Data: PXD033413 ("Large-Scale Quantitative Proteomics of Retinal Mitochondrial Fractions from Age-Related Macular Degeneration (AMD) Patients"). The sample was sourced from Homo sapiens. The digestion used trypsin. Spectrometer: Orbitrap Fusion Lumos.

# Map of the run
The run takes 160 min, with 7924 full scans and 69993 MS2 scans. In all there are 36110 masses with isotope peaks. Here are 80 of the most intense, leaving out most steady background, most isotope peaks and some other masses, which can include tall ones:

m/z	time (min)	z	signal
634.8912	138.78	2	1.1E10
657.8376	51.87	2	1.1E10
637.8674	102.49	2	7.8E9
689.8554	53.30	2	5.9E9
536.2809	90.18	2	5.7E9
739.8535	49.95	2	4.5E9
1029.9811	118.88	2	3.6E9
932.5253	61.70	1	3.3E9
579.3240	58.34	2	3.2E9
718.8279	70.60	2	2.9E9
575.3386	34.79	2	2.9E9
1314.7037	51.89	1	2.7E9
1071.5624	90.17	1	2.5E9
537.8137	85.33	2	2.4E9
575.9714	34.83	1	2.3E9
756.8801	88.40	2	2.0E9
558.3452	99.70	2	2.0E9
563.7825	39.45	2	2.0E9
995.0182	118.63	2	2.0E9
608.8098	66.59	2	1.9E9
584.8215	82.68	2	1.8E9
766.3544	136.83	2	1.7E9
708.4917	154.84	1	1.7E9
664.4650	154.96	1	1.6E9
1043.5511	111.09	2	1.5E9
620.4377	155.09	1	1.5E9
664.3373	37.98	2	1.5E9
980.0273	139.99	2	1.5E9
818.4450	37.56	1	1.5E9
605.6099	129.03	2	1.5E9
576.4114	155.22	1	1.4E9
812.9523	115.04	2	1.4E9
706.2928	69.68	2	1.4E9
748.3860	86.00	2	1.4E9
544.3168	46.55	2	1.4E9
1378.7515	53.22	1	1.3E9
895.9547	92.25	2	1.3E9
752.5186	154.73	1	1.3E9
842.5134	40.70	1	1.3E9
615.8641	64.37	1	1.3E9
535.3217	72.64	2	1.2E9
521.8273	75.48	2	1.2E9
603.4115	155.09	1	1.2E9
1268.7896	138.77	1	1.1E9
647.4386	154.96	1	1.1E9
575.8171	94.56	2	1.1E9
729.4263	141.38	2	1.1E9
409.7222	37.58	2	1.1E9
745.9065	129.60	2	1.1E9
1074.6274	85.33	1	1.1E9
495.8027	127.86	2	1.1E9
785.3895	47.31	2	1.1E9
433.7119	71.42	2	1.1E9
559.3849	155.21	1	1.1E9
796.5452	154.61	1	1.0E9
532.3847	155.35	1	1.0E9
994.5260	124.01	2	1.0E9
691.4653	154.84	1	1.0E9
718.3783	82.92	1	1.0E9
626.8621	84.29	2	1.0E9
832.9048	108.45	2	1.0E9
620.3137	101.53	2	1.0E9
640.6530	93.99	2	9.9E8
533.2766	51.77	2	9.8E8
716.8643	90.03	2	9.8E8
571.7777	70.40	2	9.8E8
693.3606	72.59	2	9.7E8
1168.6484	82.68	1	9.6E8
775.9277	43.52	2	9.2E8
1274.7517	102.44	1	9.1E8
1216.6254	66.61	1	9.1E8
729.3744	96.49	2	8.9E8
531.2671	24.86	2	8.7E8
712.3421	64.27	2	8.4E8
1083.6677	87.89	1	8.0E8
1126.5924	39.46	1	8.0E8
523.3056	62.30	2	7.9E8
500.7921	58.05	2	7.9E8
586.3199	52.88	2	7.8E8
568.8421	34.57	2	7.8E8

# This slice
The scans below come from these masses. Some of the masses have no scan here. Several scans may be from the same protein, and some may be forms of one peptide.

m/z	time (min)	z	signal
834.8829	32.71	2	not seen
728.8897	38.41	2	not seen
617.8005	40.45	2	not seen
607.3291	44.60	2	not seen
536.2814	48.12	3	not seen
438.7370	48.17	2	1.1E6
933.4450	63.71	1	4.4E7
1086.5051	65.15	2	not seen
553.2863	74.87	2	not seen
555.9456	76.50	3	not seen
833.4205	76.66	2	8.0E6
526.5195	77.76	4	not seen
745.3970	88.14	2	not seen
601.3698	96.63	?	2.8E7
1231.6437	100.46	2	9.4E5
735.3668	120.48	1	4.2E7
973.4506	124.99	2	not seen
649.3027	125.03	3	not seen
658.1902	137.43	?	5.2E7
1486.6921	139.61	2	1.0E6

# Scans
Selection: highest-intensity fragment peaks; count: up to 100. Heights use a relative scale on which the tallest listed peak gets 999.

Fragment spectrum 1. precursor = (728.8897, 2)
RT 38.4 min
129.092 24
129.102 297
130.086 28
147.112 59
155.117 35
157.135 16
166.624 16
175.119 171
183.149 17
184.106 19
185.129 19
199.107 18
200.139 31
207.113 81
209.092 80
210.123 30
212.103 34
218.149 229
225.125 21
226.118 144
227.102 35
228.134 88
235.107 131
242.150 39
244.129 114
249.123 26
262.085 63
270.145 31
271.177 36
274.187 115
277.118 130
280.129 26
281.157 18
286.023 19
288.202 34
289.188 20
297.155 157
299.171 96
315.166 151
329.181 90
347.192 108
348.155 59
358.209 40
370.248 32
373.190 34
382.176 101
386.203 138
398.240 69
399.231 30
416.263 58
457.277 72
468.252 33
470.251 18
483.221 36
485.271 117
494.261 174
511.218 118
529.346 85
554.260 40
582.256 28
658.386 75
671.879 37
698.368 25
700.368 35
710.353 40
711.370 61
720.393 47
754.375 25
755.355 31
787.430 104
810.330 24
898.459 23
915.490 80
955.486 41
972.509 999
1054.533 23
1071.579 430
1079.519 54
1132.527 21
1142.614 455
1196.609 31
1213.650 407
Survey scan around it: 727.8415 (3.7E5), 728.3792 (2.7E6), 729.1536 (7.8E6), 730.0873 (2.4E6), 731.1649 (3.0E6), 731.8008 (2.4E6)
Call: DKAAVGQEEIQLR - 99%
Protein: Spectrin alpha chain, erythrocytic 1 (SPTA1, P02549)
Marked peaks:
972.509	y8
1142.614	y10
1071.579	y9
1213.650	y11
175.119	y1
297.155	b3-H2O
315.166	b3
226.118	b2-H2O
386.203	b4
485.271	b5
244.129	b2
787.430	y6
299.171	internal AAVG
228.134	internal AVG
529.346	y4
915.490	y7
658.386	y5
457.277	a5
416.263	y3
955.486	y8-NH3
358.209	a4
242.150	internal IQ
271.177	y2-NH3
227.102	b2-NH3
288.202	y2
370.248	internal KAAV
200.139	internal KA
399.231	y3-NH3
898.459	y7-NH3

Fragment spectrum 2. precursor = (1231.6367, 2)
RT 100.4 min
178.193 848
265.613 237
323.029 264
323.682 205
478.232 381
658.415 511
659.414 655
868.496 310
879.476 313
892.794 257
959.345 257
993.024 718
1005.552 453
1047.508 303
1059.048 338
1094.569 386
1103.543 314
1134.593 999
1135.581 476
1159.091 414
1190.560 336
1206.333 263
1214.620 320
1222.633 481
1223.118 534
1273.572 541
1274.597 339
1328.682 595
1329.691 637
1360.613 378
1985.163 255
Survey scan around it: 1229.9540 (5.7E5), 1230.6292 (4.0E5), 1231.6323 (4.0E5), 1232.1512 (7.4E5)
Call: RLEGELVAHEPAIQNVLDMAEK - 60%; alternatively none of these - 40%
Protein: Spectrin alpha chain, erythrocytic 1 (SPTA1, P02549), if the peptide is right
Marked peaks:
1134.593	b10
993.024	b18 2+
1329.691	y12 iso1
1328.682	y12
1223.118	prec-NH3 2+
1222.633	prec-H2O 2+
1005.552	b9
478.232	y4
1214.620	b11-NH3
868.496	b8
1047.508	y9

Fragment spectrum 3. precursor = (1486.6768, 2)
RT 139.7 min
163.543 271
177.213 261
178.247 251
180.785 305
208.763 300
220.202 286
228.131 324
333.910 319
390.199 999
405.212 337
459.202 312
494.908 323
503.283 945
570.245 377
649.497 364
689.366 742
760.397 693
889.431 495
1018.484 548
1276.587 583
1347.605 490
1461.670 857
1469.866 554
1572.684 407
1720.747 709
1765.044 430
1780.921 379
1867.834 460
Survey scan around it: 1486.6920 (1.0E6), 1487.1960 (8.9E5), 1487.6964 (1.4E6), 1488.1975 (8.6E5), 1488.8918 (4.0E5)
Call: LEESLEYLQFMQNAEEEEAWINEK - 99%
Protein: Spectrin alpha chain, erythrocytic 1 (SPTA1, P02549)
Marked peaks:
390.199	y3
503.283	y4
1461.670	y12
689.366	y5
1720.747	y14
760.397	y6
1276.587	y10
1018.484	y8
889.431	y7
1347.605	y11
1867.834	y15
1572.684	y13-NH3
405.212	internal YLQ
459.202	b4

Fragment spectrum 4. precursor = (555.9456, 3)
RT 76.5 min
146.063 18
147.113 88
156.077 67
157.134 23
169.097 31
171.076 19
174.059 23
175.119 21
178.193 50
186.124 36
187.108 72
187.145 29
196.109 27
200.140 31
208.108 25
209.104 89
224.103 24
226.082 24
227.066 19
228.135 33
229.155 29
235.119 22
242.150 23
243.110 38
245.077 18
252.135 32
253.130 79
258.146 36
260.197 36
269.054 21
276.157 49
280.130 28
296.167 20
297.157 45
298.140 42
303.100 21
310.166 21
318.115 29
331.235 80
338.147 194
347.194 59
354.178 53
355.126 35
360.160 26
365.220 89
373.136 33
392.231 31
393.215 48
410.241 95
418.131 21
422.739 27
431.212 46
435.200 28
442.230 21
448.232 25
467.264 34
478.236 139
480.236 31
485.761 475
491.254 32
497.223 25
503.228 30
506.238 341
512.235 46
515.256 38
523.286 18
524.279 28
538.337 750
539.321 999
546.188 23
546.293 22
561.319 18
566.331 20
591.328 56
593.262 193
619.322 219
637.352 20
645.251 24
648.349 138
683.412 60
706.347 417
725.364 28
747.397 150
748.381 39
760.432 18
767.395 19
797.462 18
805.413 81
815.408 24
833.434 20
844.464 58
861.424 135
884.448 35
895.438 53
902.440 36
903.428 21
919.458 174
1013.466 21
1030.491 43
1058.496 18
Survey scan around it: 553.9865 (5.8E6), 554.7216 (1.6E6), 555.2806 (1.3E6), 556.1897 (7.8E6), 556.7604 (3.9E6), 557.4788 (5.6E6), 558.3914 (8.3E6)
Call: AHEPAIQNVLDMAEK - 99%
Protein: Spectrin alpha chain, erythrocytic 1 (SPTA1, P02549)
Marked peaks:
706.347	y6
506.238	b5
619.322	b6
338.147	b3
593.262	y5
919.458	y8
478.236	y4
861.424	b8
410.241	internal PAIQ
209.104	b2
147.113	y1
805.413	y7
347.194	y3
591.328	a6
276.157	y2
431.212	b8 2+
1030.491	y9-NH3
298.140	internal EPA
515.256	y9-H2O 2+
902.440	y8-NH3
258.146	y2-H2O
318.115	internal DMA
435.200	b4
280.130	internal EPA-H2O
360.160	internal LDM
310.166	b6 2+
442.230	internal NVLD
833.434	a8

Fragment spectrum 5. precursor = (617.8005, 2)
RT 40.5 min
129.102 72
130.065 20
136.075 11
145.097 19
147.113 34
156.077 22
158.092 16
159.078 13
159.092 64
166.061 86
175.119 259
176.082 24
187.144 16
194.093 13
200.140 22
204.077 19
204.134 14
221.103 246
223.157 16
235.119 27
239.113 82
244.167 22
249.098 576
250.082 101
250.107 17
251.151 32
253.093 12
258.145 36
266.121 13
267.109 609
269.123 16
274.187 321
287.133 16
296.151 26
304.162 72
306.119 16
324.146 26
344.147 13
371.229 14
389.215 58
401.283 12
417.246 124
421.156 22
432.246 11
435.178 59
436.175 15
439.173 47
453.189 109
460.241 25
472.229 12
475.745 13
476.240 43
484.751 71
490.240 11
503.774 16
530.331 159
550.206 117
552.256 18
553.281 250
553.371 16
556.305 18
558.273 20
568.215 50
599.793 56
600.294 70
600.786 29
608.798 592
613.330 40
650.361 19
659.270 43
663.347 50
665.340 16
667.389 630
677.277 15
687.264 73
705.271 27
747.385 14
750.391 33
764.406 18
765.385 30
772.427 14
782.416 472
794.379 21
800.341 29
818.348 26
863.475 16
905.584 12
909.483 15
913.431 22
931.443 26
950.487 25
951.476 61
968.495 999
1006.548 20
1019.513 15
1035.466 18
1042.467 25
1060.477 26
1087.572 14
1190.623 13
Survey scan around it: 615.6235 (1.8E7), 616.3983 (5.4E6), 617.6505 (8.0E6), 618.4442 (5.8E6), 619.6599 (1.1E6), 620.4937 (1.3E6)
Call: EHWDHLLER - 99%
Protein: Spectrin alpha chain, erythrocytic 1 (SPTA1, P02549)
Marked peaks:
968.495	y7
667.389	y5
267.109	b2
608.798	prec-H2O 2+
249.098	b2-H2O
782.416	y6
175.119	y1
553.281	y8 2+
530.331	y4
417.246	y3
550.206	b4-H2O
453.189	b3
239.113	a2
687.264	b5-H2O
304.162	y2
484.751	y7 2+
159.092	imm W
951.476	y7-NH3
435.178	b3-H2O
568.215	b4
439.173	internal HWD
476.240	y7-NH3 2+
251.151	internal HL
765.385	y6-NH3
800.341	b6-H2O
705.271	b5
931.443	b7
324.146	internal HW
296.151	internal HW-CO
1060.477	b8
950.487	y7-H2O
1042.467	b8-H2O
913.431	b7-H2O
650.361	y5-NH3
764.406	y6-H2O
552.256	internal WDHL
287.133	y2-NH3
223.157	internal HL-CO
158.092	y1-NH3
677.277	a5
475.745	y7-H2O 2+
253.093	internal DH

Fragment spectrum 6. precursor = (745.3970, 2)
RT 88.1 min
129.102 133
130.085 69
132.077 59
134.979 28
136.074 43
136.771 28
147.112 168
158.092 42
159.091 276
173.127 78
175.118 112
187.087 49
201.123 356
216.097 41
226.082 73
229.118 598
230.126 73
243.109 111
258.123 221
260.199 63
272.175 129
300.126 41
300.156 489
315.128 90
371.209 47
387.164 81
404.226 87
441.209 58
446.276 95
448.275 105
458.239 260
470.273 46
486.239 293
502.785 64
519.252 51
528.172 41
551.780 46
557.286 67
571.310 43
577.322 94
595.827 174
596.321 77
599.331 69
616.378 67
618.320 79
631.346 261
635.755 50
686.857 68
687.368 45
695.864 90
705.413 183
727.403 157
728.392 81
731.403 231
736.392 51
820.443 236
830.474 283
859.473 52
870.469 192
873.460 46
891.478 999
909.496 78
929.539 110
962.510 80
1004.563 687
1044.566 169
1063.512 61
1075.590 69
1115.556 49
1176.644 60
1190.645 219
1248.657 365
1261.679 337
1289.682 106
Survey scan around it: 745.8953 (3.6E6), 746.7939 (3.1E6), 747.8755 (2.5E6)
Call: VEAWIADKETSLK - 99%
Protein: Spectrin alpha chain, erythrocytic 1 (SPTA1, P02549)
Marked peaks:
891.478	y8
1004.563	y9
229.118	b2
300.156	b3
201.123	a2
1261.679	y11
486.239	b4
159.091	imm W
631.346	y11 2+
458.239	a4
820.443	y7
258.123	internal AW
1190.645	y10
705.413	y6
595.827	y10 2+
147.112	y1
129.102	y1-H2O
448.275	y4
577.322	y5
695.864	y12 2+
387.164	internal EAW
130.085	y1-NH3
686.857	y12-H2O 2+
502.785	y9 2+
260.199	y2
736.392	prec-H2O 2+
371.209	internal AWI
873.460	y8-H2O

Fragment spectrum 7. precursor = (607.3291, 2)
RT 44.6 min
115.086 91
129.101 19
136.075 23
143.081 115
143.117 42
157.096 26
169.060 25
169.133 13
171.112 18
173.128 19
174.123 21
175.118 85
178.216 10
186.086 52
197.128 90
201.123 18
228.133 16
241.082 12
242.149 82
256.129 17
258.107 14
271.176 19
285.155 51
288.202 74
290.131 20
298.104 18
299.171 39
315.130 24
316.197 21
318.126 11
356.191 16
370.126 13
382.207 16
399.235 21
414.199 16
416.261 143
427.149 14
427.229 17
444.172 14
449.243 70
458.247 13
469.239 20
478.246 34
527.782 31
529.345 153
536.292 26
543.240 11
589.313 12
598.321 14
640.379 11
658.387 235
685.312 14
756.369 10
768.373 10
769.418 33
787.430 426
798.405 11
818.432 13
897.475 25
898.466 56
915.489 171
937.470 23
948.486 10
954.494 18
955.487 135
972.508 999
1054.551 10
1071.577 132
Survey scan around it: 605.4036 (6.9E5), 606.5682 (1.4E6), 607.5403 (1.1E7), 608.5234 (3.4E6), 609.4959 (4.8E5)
Compared with scan 1, this peptide measures about 243.12 Da lighter. Recurring here: scan 1's y2, y3, y4, y5, y6, y7, y8 and y9. Moved by the same mass: that scan's b4 to 143.081 (b2 here), b5 to 242.149 (b3 here).
Call: AAVGQEEIQLR - 99%
Protein: Spectrin alpha chain, erythrocytic 1 (SPTA1, P02549)
Marked peaks:
972.508	y8
787.430	y6
658.387	y5
915.489	y7
529.345	y4
416.261	y3
955.487	y8-NH3
1071.577	y9
143.081	b2
115.086	a2
175.118	y1
242.149	b3
288.202	y2
449.243	y7-H2O 2+
898.466	y7-NH3
186.086	internal GQ
285.155	internal VGQ
143.117	internal AV-CO
299.171	b4
478.246	y8-NH3 2+
769.418	y6-H2O
527.782	y9-NH3 2+
536.292	y9 2+
157.096	internal VG
897.475	y7-H2O
315.130	internal GQE
399.235	y3-NH3
271.176	y2-NH3
129.101	internal VG-CO
171.112	internal AV
954.494	y8-H2O
427.229	b5
414.199	internal VGQE
228.133	internal AVG
356.191	internal AVGQ
444.172	internal GQEE
258.107	internal QE
685.312	b7
598.321	prec-H2O 2+
458.247	y7 2+
798.405	b8
640.379	y5-H2O
1054.551	y9-NH3

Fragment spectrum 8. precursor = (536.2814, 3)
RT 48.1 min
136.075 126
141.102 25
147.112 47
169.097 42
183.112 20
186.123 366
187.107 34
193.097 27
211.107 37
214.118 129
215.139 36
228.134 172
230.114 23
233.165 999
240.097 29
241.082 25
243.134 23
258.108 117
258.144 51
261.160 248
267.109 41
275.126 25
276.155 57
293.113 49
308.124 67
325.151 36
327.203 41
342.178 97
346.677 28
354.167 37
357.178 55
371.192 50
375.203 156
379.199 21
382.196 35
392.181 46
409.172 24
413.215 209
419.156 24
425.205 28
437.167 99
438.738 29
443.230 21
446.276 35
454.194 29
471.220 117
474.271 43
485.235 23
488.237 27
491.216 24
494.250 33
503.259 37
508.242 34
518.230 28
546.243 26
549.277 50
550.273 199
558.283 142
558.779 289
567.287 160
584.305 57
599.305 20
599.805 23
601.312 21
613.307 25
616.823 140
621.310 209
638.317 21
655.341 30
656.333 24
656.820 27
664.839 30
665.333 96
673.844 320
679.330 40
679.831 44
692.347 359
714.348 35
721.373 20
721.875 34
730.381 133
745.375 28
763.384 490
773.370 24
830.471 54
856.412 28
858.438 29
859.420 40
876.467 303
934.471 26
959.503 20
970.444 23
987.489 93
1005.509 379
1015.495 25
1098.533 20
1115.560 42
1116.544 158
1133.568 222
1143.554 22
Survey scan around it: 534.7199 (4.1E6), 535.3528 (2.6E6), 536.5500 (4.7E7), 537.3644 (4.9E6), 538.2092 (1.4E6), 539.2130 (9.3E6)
Call: FLNVQELAAAHHEK - 99%
Protein: Spectrin alpha chain, erythrocytic 1 (SPTA1, P02549)
Marked peaks:
233.165	a2
763.384	y7
1005.509	y9
186.123	internal NV-CO
692.347	y6
673.844	y12 2+
876.467	y8
558.779	y10-NH3 2+
261.160	b2
1133.568	y10
413.215	y3
621.310	y5
550.273	y4
228.134	internal LN
567.287	y10 2+
1116.544	y10-NH3
375.203	b3
558.283	y10-H2O 2+
616.823	y11 2+
730.381	y13 2+
214.118	internal NV
258.108	internal QE
471.220	internal NVQE
342.178	internal NVQ
665.333	y12-NH3 2+
276.155	y2
357.178	internal VQE
258.144	y2-H2O
371.192	internal QEL
147.112	y1
474.271	b4
1115.560	y10-H2O
267.109	internal HE
327.203	internal LNV
503.259	y9 2+
215.139	internal EL-CO
446.276	a4
714.348	b6-NH3
382.196	y7 2+
494.250	y9-H2O 2+
664.839	y12-H2O 2+
438.738	y8 2+
240.097	internal QE-H2O
346.677	y6 2+
745.375	y7-H2O
275.126	internal HH
230.114	internal QE-CO
243.134	internal EL

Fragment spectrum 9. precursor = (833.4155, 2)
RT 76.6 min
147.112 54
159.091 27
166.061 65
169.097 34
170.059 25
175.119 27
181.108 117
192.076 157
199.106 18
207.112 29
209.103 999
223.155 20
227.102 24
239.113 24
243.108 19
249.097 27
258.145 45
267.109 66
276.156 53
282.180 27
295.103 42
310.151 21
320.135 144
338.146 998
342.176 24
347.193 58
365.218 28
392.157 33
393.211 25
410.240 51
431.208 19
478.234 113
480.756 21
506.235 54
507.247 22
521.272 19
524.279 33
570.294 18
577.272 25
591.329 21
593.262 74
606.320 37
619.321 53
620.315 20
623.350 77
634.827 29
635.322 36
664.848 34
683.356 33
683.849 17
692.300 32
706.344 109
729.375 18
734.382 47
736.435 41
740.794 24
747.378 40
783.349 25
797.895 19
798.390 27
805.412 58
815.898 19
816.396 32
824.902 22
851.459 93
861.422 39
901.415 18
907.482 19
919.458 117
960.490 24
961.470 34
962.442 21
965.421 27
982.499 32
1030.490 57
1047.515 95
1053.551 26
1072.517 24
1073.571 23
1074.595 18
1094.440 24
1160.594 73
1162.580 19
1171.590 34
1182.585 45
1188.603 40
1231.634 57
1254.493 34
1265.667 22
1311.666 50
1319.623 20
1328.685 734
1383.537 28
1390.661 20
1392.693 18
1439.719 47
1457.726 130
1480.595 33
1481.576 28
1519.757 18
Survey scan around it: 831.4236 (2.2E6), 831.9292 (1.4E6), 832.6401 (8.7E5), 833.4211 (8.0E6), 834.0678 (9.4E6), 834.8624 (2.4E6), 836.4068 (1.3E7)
The same neutral mass as scan 4, at another charge and at about the same time. Recurring here: scan 4's y1, y2, y3, y4, y5, y6, y7 and y8.
Call: AHEPAIQNVLDMAEK - 99%
Protein: Spectrin alpha chain, erythrocytic 1 (SPTA1, P02549)
Marked peaks:
209.103	b2
338.146	b3
1328.685	y12
320.135	b3-H2O
1457.726	y13
919.458	y8
181.108	a2
478.234	y4
706.344	y6
1047.515	y9
623.350	internal PAIQNV
593.262	y5
1160.594	y10
267.109	internal HE
347.193	y3
805.412	y7
1030.490	y9-NH3
1231.634	y11
506.235	b5
147.112	y1
619.321	b6
276.156	y2
410.240	internal PAIQ
1311.666	y12-NH3
1439.719	y13-H2O
258.145	y2-H2O
1188.603	b11
747.378	b7
861.422	b8
169.097	internal PA
664.848	y12 2+
524.279	internal PAIQN
798.390	y14 2+ iso1
282.180	internal PAI
249.097	internal HE-H2O
227.102	internal EP
960.490	b9
239.113	internal HE-CO
342.176	internal QNV
1073.571	b10
824.902	prec-NH3 2+
310.151	a3
1390.661	b13
431.208	b8 2+
243.108	internal QN
797.895	y14 2+
199.106	internal EP-CO
729.375	y13 2+

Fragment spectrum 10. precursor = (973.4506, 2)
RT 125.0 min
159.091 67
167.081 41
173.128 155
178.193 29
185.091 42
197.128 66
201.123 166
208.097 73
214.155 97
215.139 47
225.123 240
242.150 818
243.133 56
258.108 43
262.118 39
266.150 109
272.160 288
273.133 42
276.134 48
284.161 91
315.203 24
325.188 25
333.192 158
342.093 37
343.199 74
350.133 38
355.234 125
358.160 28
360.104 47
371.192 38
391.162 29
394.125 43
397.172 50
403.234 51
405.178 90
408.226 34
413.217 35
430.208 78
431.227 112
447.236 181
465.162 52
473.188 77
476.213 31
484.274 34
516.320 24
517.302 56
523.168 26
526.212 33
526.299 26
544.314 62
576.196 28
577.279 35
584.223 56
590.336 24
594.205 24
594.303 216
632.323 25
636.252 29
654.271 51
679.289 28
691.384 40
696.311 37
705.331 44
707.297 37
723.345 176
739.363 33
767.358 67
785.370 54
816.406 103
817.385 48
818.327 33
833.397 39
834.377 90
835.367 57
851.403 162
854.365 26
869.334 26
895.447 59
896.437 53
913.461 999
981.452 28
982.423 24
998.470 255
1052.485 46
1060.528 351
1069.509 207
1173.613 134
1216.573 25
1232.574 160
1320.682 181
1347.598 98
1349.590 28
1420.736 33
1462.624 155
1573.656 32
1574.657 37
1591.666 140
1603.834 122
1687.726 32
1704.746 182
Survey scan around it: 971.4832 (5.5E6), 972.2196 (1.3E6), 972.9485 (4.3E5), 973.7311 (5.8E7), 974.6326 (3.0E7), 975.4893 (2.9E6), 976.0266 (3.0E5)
Call: LQLEDDYAFQEFNWK - 99%
Protein: Spectrin alpha chain, erythrocytic 1 (SPTA1, P02549)
Marked peaks:
242.150	b2
998.470	y7
225.123	b2-NH3
594.303	y4
1069.509	y8
1704.746	y13
447.236	y3
723.345	y5
851.403	y6
1232.574	y9
333.192	y2
1462.624	y11
1591.666	y12
355.234	b3
1347.598	y10
214.155	a2
405.178	internal FQE
834.377	y6-NH3
430.208	y3-NH3
473.188	internal LEDD
159.091	imm W
243.133	internal LE
465.162	internal DDYA
276.134	internal FQ
360.104	internal EDD
215.139	internal LE-CO
1052.485	y8-NH3
705.331	y5-H2O
258.108	internal QE
394.125	internal DDY
262.118	internal FN
833.397	y6-H2O
371.192	internal QLE
350.133	internal DYA
1574.657	y12-H2O iso1
342.093	internal EDD-H2O
577.279	y4-NH3
484.274	b4
1687.726	y13-NH3
1573.656	y12-H2O
476.213	internal AFQE
391.162	internal EFN
358.160	internal LED
981.452	y7-NH3
523.168	internal EDDY

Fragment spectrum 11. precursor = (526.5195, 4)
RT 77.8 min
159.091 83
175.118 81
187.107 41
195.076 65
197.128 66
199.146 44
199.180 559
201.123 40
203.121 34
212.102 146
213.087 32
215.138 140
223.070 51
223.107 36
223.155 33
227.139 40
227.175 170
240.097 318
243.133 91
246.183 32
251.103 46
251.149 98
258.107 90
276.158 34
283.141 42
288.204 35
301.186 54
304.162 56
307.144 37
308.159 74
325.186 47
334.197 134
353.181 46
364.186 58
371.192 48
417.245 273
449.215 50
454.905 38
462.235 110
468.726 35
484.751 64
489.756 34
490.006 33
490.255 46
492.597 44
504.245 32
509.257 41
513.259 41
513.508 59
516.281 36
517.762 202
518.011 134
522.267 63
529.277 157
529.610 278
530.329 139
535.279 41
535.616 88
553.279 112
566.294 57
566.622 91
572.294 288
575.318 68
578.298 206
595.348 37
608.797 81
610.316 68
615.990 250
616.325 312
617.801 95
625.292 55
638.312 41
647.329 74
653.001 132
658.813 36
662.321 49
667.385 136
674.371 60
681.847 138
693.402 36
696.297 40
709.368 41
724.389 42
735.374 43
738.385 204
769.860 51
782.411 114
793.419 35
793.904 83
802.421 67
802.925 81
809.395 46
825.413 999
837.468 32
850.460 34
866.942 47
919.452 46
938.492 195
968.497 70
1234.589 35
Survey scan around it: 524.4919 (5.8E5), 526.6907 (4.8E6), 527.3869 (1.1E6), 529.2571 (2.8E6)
Against scan 5, the neutral mass is about 868.46 Da heavier. Shared peaks include scan 5's y2, y3, y4, y5, y6, y7, y7 2+ and y8 2+.
Call: EQLEQLKEHWDHLLER - 99%
Protein: Spectrin alpha chain, erythrocytic 1 (SPTA1, P02549)
Marked peaks:
240.097	b2-H2O
616.325	y14 3+ iso1
417.245	y3
615.990	y14 3+
578.298	y13 3+
738.385	y11 2+
530.329	y4
681.847	y10 2+
667.385	y5
334.197	y5 2+
782.411	y6
553.279	y8 2+
617.801	y9 2+
258.107	b2
159.091	imm W
793.904	y12-NH3 2+
802.925	y12 2+ iso1
175.118	y1
608.797	y9-H2O 2+
968.497	y7
802.421	y12 2+
484.751	y7 2+
522.267	prec-NH3 4+
304.162	y2
371.192	b3
866.942	y13 2+
353.181	b3-H2O
492.597	y11 3+
535.279	y12 3+
454.905	y10 3+
793.419	y12-H2O 2+
1234.589	y9

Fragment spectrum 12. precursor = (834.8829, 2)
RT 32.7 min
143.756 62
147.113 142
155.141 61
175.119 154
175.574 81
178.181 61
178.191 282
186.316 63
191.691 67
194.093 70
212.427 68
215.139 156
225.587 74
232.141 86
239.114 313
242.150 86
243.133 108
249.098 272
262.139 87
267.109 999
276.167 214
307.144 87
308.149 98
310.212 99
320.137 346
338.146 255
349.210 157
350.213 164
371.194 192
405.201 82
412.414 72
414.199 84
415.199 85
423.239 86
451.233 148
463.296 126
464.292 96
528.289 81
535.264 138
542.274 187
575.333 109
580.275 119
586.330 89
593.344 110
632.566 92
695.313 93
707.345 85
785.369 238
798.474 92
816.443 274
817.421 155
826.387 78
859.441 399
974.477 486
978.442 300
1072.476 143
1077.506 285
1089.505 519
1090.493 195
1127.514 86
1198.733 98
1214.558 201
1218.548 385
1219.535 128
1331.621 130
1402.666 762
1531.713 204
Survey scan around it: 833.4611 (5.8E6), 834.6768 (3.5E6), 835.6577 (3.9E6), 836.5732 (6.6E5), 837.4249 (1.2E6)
Call: HEALEN[Deamidated]DFAVHETR - 99%
Protein: Spectrin alpha chain, erythrocytic 1 (SPTA1, P02549)
Marked peaks:
267.109	b2
1402.666	y12
1089.505	y9
974.477	y8
859.441	y7
1218.548	y10
320.137	b3-H2O
239.114	a2
249.098	b2-H2O
338.146	b3
276.167	y2
1531.713	y13
542.274	y4
215.139	internal LE-CO
175.119	y1
451.233	b4
1072.476	y9-NH3
1331.621	y11
580.275	b5
243.133	internal LE
695.313	b6
423.239	a4
1127.514	b10
405.201	y3
826.387	prec-NH3 2+

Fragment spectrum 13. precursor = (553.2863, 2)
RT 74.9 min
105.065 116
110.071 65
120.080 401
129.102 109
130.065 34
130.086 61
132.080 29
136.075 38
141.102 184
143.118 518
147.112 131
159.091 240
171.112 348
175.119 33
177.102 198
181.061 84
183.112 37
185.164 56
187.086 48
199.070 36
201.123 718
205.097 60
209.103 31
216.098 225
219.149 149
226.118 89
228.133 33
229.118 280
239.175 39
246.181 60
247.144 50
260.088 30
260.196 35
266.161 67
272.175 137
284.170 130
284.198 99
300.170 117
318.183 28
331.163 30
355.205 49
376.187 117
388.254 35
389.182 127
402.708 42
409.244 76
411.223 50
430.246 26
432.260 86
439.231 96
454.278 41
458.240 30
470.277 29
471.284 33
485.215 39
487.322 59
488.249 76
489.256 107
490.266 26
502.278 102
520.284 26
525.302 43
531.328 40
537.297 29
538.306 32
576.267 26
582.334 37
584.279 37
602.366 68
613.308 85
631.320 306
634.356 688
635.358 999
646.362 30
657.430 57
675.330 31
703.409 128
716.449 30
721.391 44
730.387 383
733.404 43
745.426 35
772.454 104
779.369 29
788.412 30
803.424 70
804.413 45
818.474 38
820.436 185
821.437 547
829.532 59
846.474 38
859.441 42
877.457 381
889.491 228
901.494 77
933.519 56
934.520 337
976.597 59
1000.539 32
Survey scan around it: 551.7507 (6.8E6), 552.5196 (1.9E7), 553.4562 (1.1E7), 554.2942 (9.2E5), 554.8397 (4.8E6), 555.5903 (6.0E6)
Call: DLFVEFAHK - 99%
Protein: Spectrin alpha chain, erythrocytic 1 (SPTA1, P02549)
Marked peaks:
201.123	a2
120.080	imm F
730.387	y6
877.457	y7
631.320	y5
229.118	b2
147.112	y1
284.170	y2
376.187	b3
129.102	y1-H2O
502.278	y4
439.231	y7 2+
613.308	y5-H2O
266.161	y2-H2O
110.071	imm H
130.086	y1-NH3
355.205	y3
859.441	y7-H2O
485.215	internal EFAH

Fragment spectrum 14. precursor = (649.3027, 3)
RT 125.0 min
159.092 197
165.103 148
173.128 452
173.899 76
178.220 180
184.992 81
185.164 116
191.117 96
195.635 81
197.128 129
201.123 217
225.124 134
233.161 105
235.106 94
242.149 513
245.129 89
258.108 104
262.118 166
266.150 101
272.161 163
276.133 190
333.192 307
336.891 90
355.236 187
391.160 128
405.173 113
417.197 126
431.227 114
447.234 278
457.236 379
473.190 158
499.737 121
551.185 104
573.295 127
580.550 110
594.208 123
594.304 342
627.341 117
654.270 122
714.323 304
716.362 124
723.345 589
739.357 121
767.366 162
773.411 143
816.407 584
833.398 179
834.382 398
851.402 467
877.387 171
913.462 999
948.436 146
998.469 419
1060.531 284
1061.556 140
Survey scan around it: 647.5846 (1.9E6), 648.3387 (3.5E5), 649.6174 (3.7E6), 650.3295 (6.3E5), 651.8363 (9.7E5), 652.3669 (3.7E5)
The same neutral mass as scan 10, in a different charge state and at about the same time. Recurring here: that scan's b2, b3, y2, y3, y4, y5, y6 and y7.
Call: LQLEDDYAFQEFNWK - 99%
Protein: Spectrin alpha chain, erythrocytic 1 (SPTA1, P02549)
Marked peaks:
723.345	y5
242.149	b2
851.402	y6
998.469	y7
834.382	y6-NH3
594.304	y4
333.192	y2
714.323	b6
447.234	y3
159.092	imm W
276.133	internal FQ
355.236	b3
833.398	y6-H2O
877.387	b7
262.118	internal FN
473.190	internal LEDD
948.436	b8
225.124	b2-NH3
391.160	internal EFN
417.197	y6-H2O 2+
499.737	y7 2+
405.173	internal FQE
258.108	internal QE
235.106	internal YA

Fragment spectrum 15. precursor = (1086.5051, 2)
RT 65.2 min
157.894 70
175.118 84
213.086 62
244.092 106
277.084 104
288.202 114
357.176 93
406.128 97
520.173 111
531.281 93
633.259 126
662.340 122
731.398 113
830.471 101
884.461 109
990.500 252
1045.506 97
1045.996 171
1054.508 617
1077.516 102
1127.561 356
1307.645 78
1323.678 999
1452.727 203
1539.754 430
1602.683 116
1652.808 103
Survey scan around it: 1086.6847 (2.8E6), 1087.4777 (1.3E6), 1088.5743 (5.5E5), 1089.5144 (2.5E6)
Call: M[Oxidation]EENLSEPVHC[Carbamidomethyl]VSLNEIR - 99%
Protein: Spectrin alpha chain, erythrocytic 1 (SPTA1, P02549)
Marked peaks:
1323.678	y11
1054.508	prec-CH4SO 2+
1539.754	y13
1127.561	y9
990.500	y8
1452.727	y12
633.259	b5
662.340	y11 2+
288.202	y2
731.398	y6
520.173	b4
244.092	internal EN
277.084	b2
1077.516	prec-H2O 2+
830.471	y7
406.128	b3
531.281	y4
357.176	internal ENL
175.118	y1
213.086	b2-CH4SO

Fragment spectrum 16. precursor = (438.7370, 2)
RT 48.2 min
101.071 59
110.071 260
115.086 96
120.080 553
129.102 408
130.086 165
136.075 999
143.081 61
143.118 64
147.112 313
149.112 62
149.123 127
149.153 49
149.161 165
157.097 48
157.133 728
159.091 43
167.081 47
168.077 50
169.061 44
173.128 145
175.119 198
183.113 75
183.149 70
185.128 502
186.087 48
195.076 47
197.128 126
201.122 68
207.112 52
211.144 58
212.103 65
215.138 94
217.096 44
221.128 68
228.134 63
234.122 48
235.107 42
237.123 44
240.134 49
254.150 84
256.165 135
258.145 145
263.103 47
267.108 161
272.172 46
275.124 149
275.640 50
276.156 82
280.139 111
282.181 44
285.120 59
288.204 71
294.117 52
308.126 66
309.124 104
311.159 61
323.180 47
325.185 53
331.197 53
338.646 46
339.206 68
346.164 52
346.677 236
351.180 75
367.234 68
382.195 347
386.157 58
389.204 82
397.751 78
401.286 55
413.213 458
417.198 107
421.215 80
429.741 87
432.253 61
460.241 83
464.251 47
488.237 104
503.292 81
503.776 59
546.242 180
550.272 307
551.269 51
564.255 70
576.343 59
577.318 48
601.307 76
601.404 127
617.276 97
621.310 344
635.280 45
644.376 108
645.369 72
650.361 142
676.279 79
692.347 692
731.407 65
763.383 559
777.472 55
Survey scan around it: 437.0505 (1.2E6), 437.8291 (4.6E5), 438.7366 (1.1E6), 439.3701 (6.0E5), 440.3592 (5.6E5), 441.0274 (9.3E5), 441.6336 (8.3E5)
Compared with scan 8, the neutral mass is about 730.36 Da lighter. Shared peaks include that scan's y2, y3, y4, y5, y6, y6 2+, y7 and y7 2+.
Call: LAAAHHEK - 99%
Protein: Spectrin alpha chain, erythrocytic 1 (SPTA1, P02549)
Marked peaks:
157.133	a2
692.347	y6
763.383	y7
185.128	b2
413.213	y3
129.102	y1-H2O
382.195	y7 2+
621.310	y5
147.112	y1
550.272	y4
110.071	imm H
346.677	y6 2+
130.086	y1-NH3
267.108	internal HE
275.124	internal HH
258.145	y2-H2O
256.165	b3
280.139	internal AAH
417.198	internal AAHH
115.086	internal AA-CO
276.156	y2
351.180	internal AAAH
311.159	y5 2+
143.081	internal AA
346.164	internal AHH
275.640	y4 2+

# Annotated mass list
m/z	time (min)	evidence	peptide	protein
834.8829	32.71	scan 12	HEALEN[Deamidated]DFAVHETR	SPTA1
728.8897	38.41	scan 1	DKAAVGQEEIQLR	SPTA1
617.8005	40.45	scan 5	EHWDHLLER	SPTA1
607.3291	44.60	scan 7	AAVGQEEIQLR	SPTA1
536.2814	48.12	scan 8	FLNVQELAAAHHEK	SPTA1
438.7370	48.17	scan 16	LAAAHHEK	SPTA1
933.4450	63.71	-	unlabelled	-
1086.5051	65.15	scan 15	M[Oxidation]EENLSEPVHC[Carbamidomethyl]VSLNEIR	SPTA1
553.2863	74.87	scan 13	DLFVEFAHK	SPTA1
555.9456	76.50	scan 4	AHEPAIQNVLDMAEK	SPTA1
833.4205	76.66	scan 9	AHEPAIQNVLDMAEK	SPTA1
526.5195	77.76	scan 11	EQLEQLKEHWDHLLER	SPTA1
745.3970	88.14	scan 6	VEAWIADKETSLK	SPTA1
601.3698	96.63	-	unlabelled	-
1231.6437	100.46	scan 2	RLEGELVAHEPAIQNVLDMAEK (uncertain)	SPTA1, if the peptide is right
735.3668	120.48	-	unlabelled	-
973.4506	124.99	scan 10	LQLEDDYAFQEFNWK	SPTA1
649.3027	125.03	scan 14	LQLEDDYAFQEFNWK	SPTA1
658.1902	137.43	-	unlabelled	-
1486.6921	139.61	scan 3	LEESLEYLQFMQNAEEEEAWINEK	SPTA1

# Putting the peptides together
- Scans 1, 3, 4, 5, 6, 7, 8, 9, 10, 11, 12, 13, 14, 15 and 16: 13 peptides of Spectrin alpha chain, erythrocytic 1 (SPTA1, P02549). These scans cover residues 1580-1595, 1695-1708, 1764-1778, 1781-1793, 1815-1838, 1861-1874, 1922-1936, 1940-1952, 2043-2051 and 2062-2079 of its 2419 residues. Scan 2 may belong here too.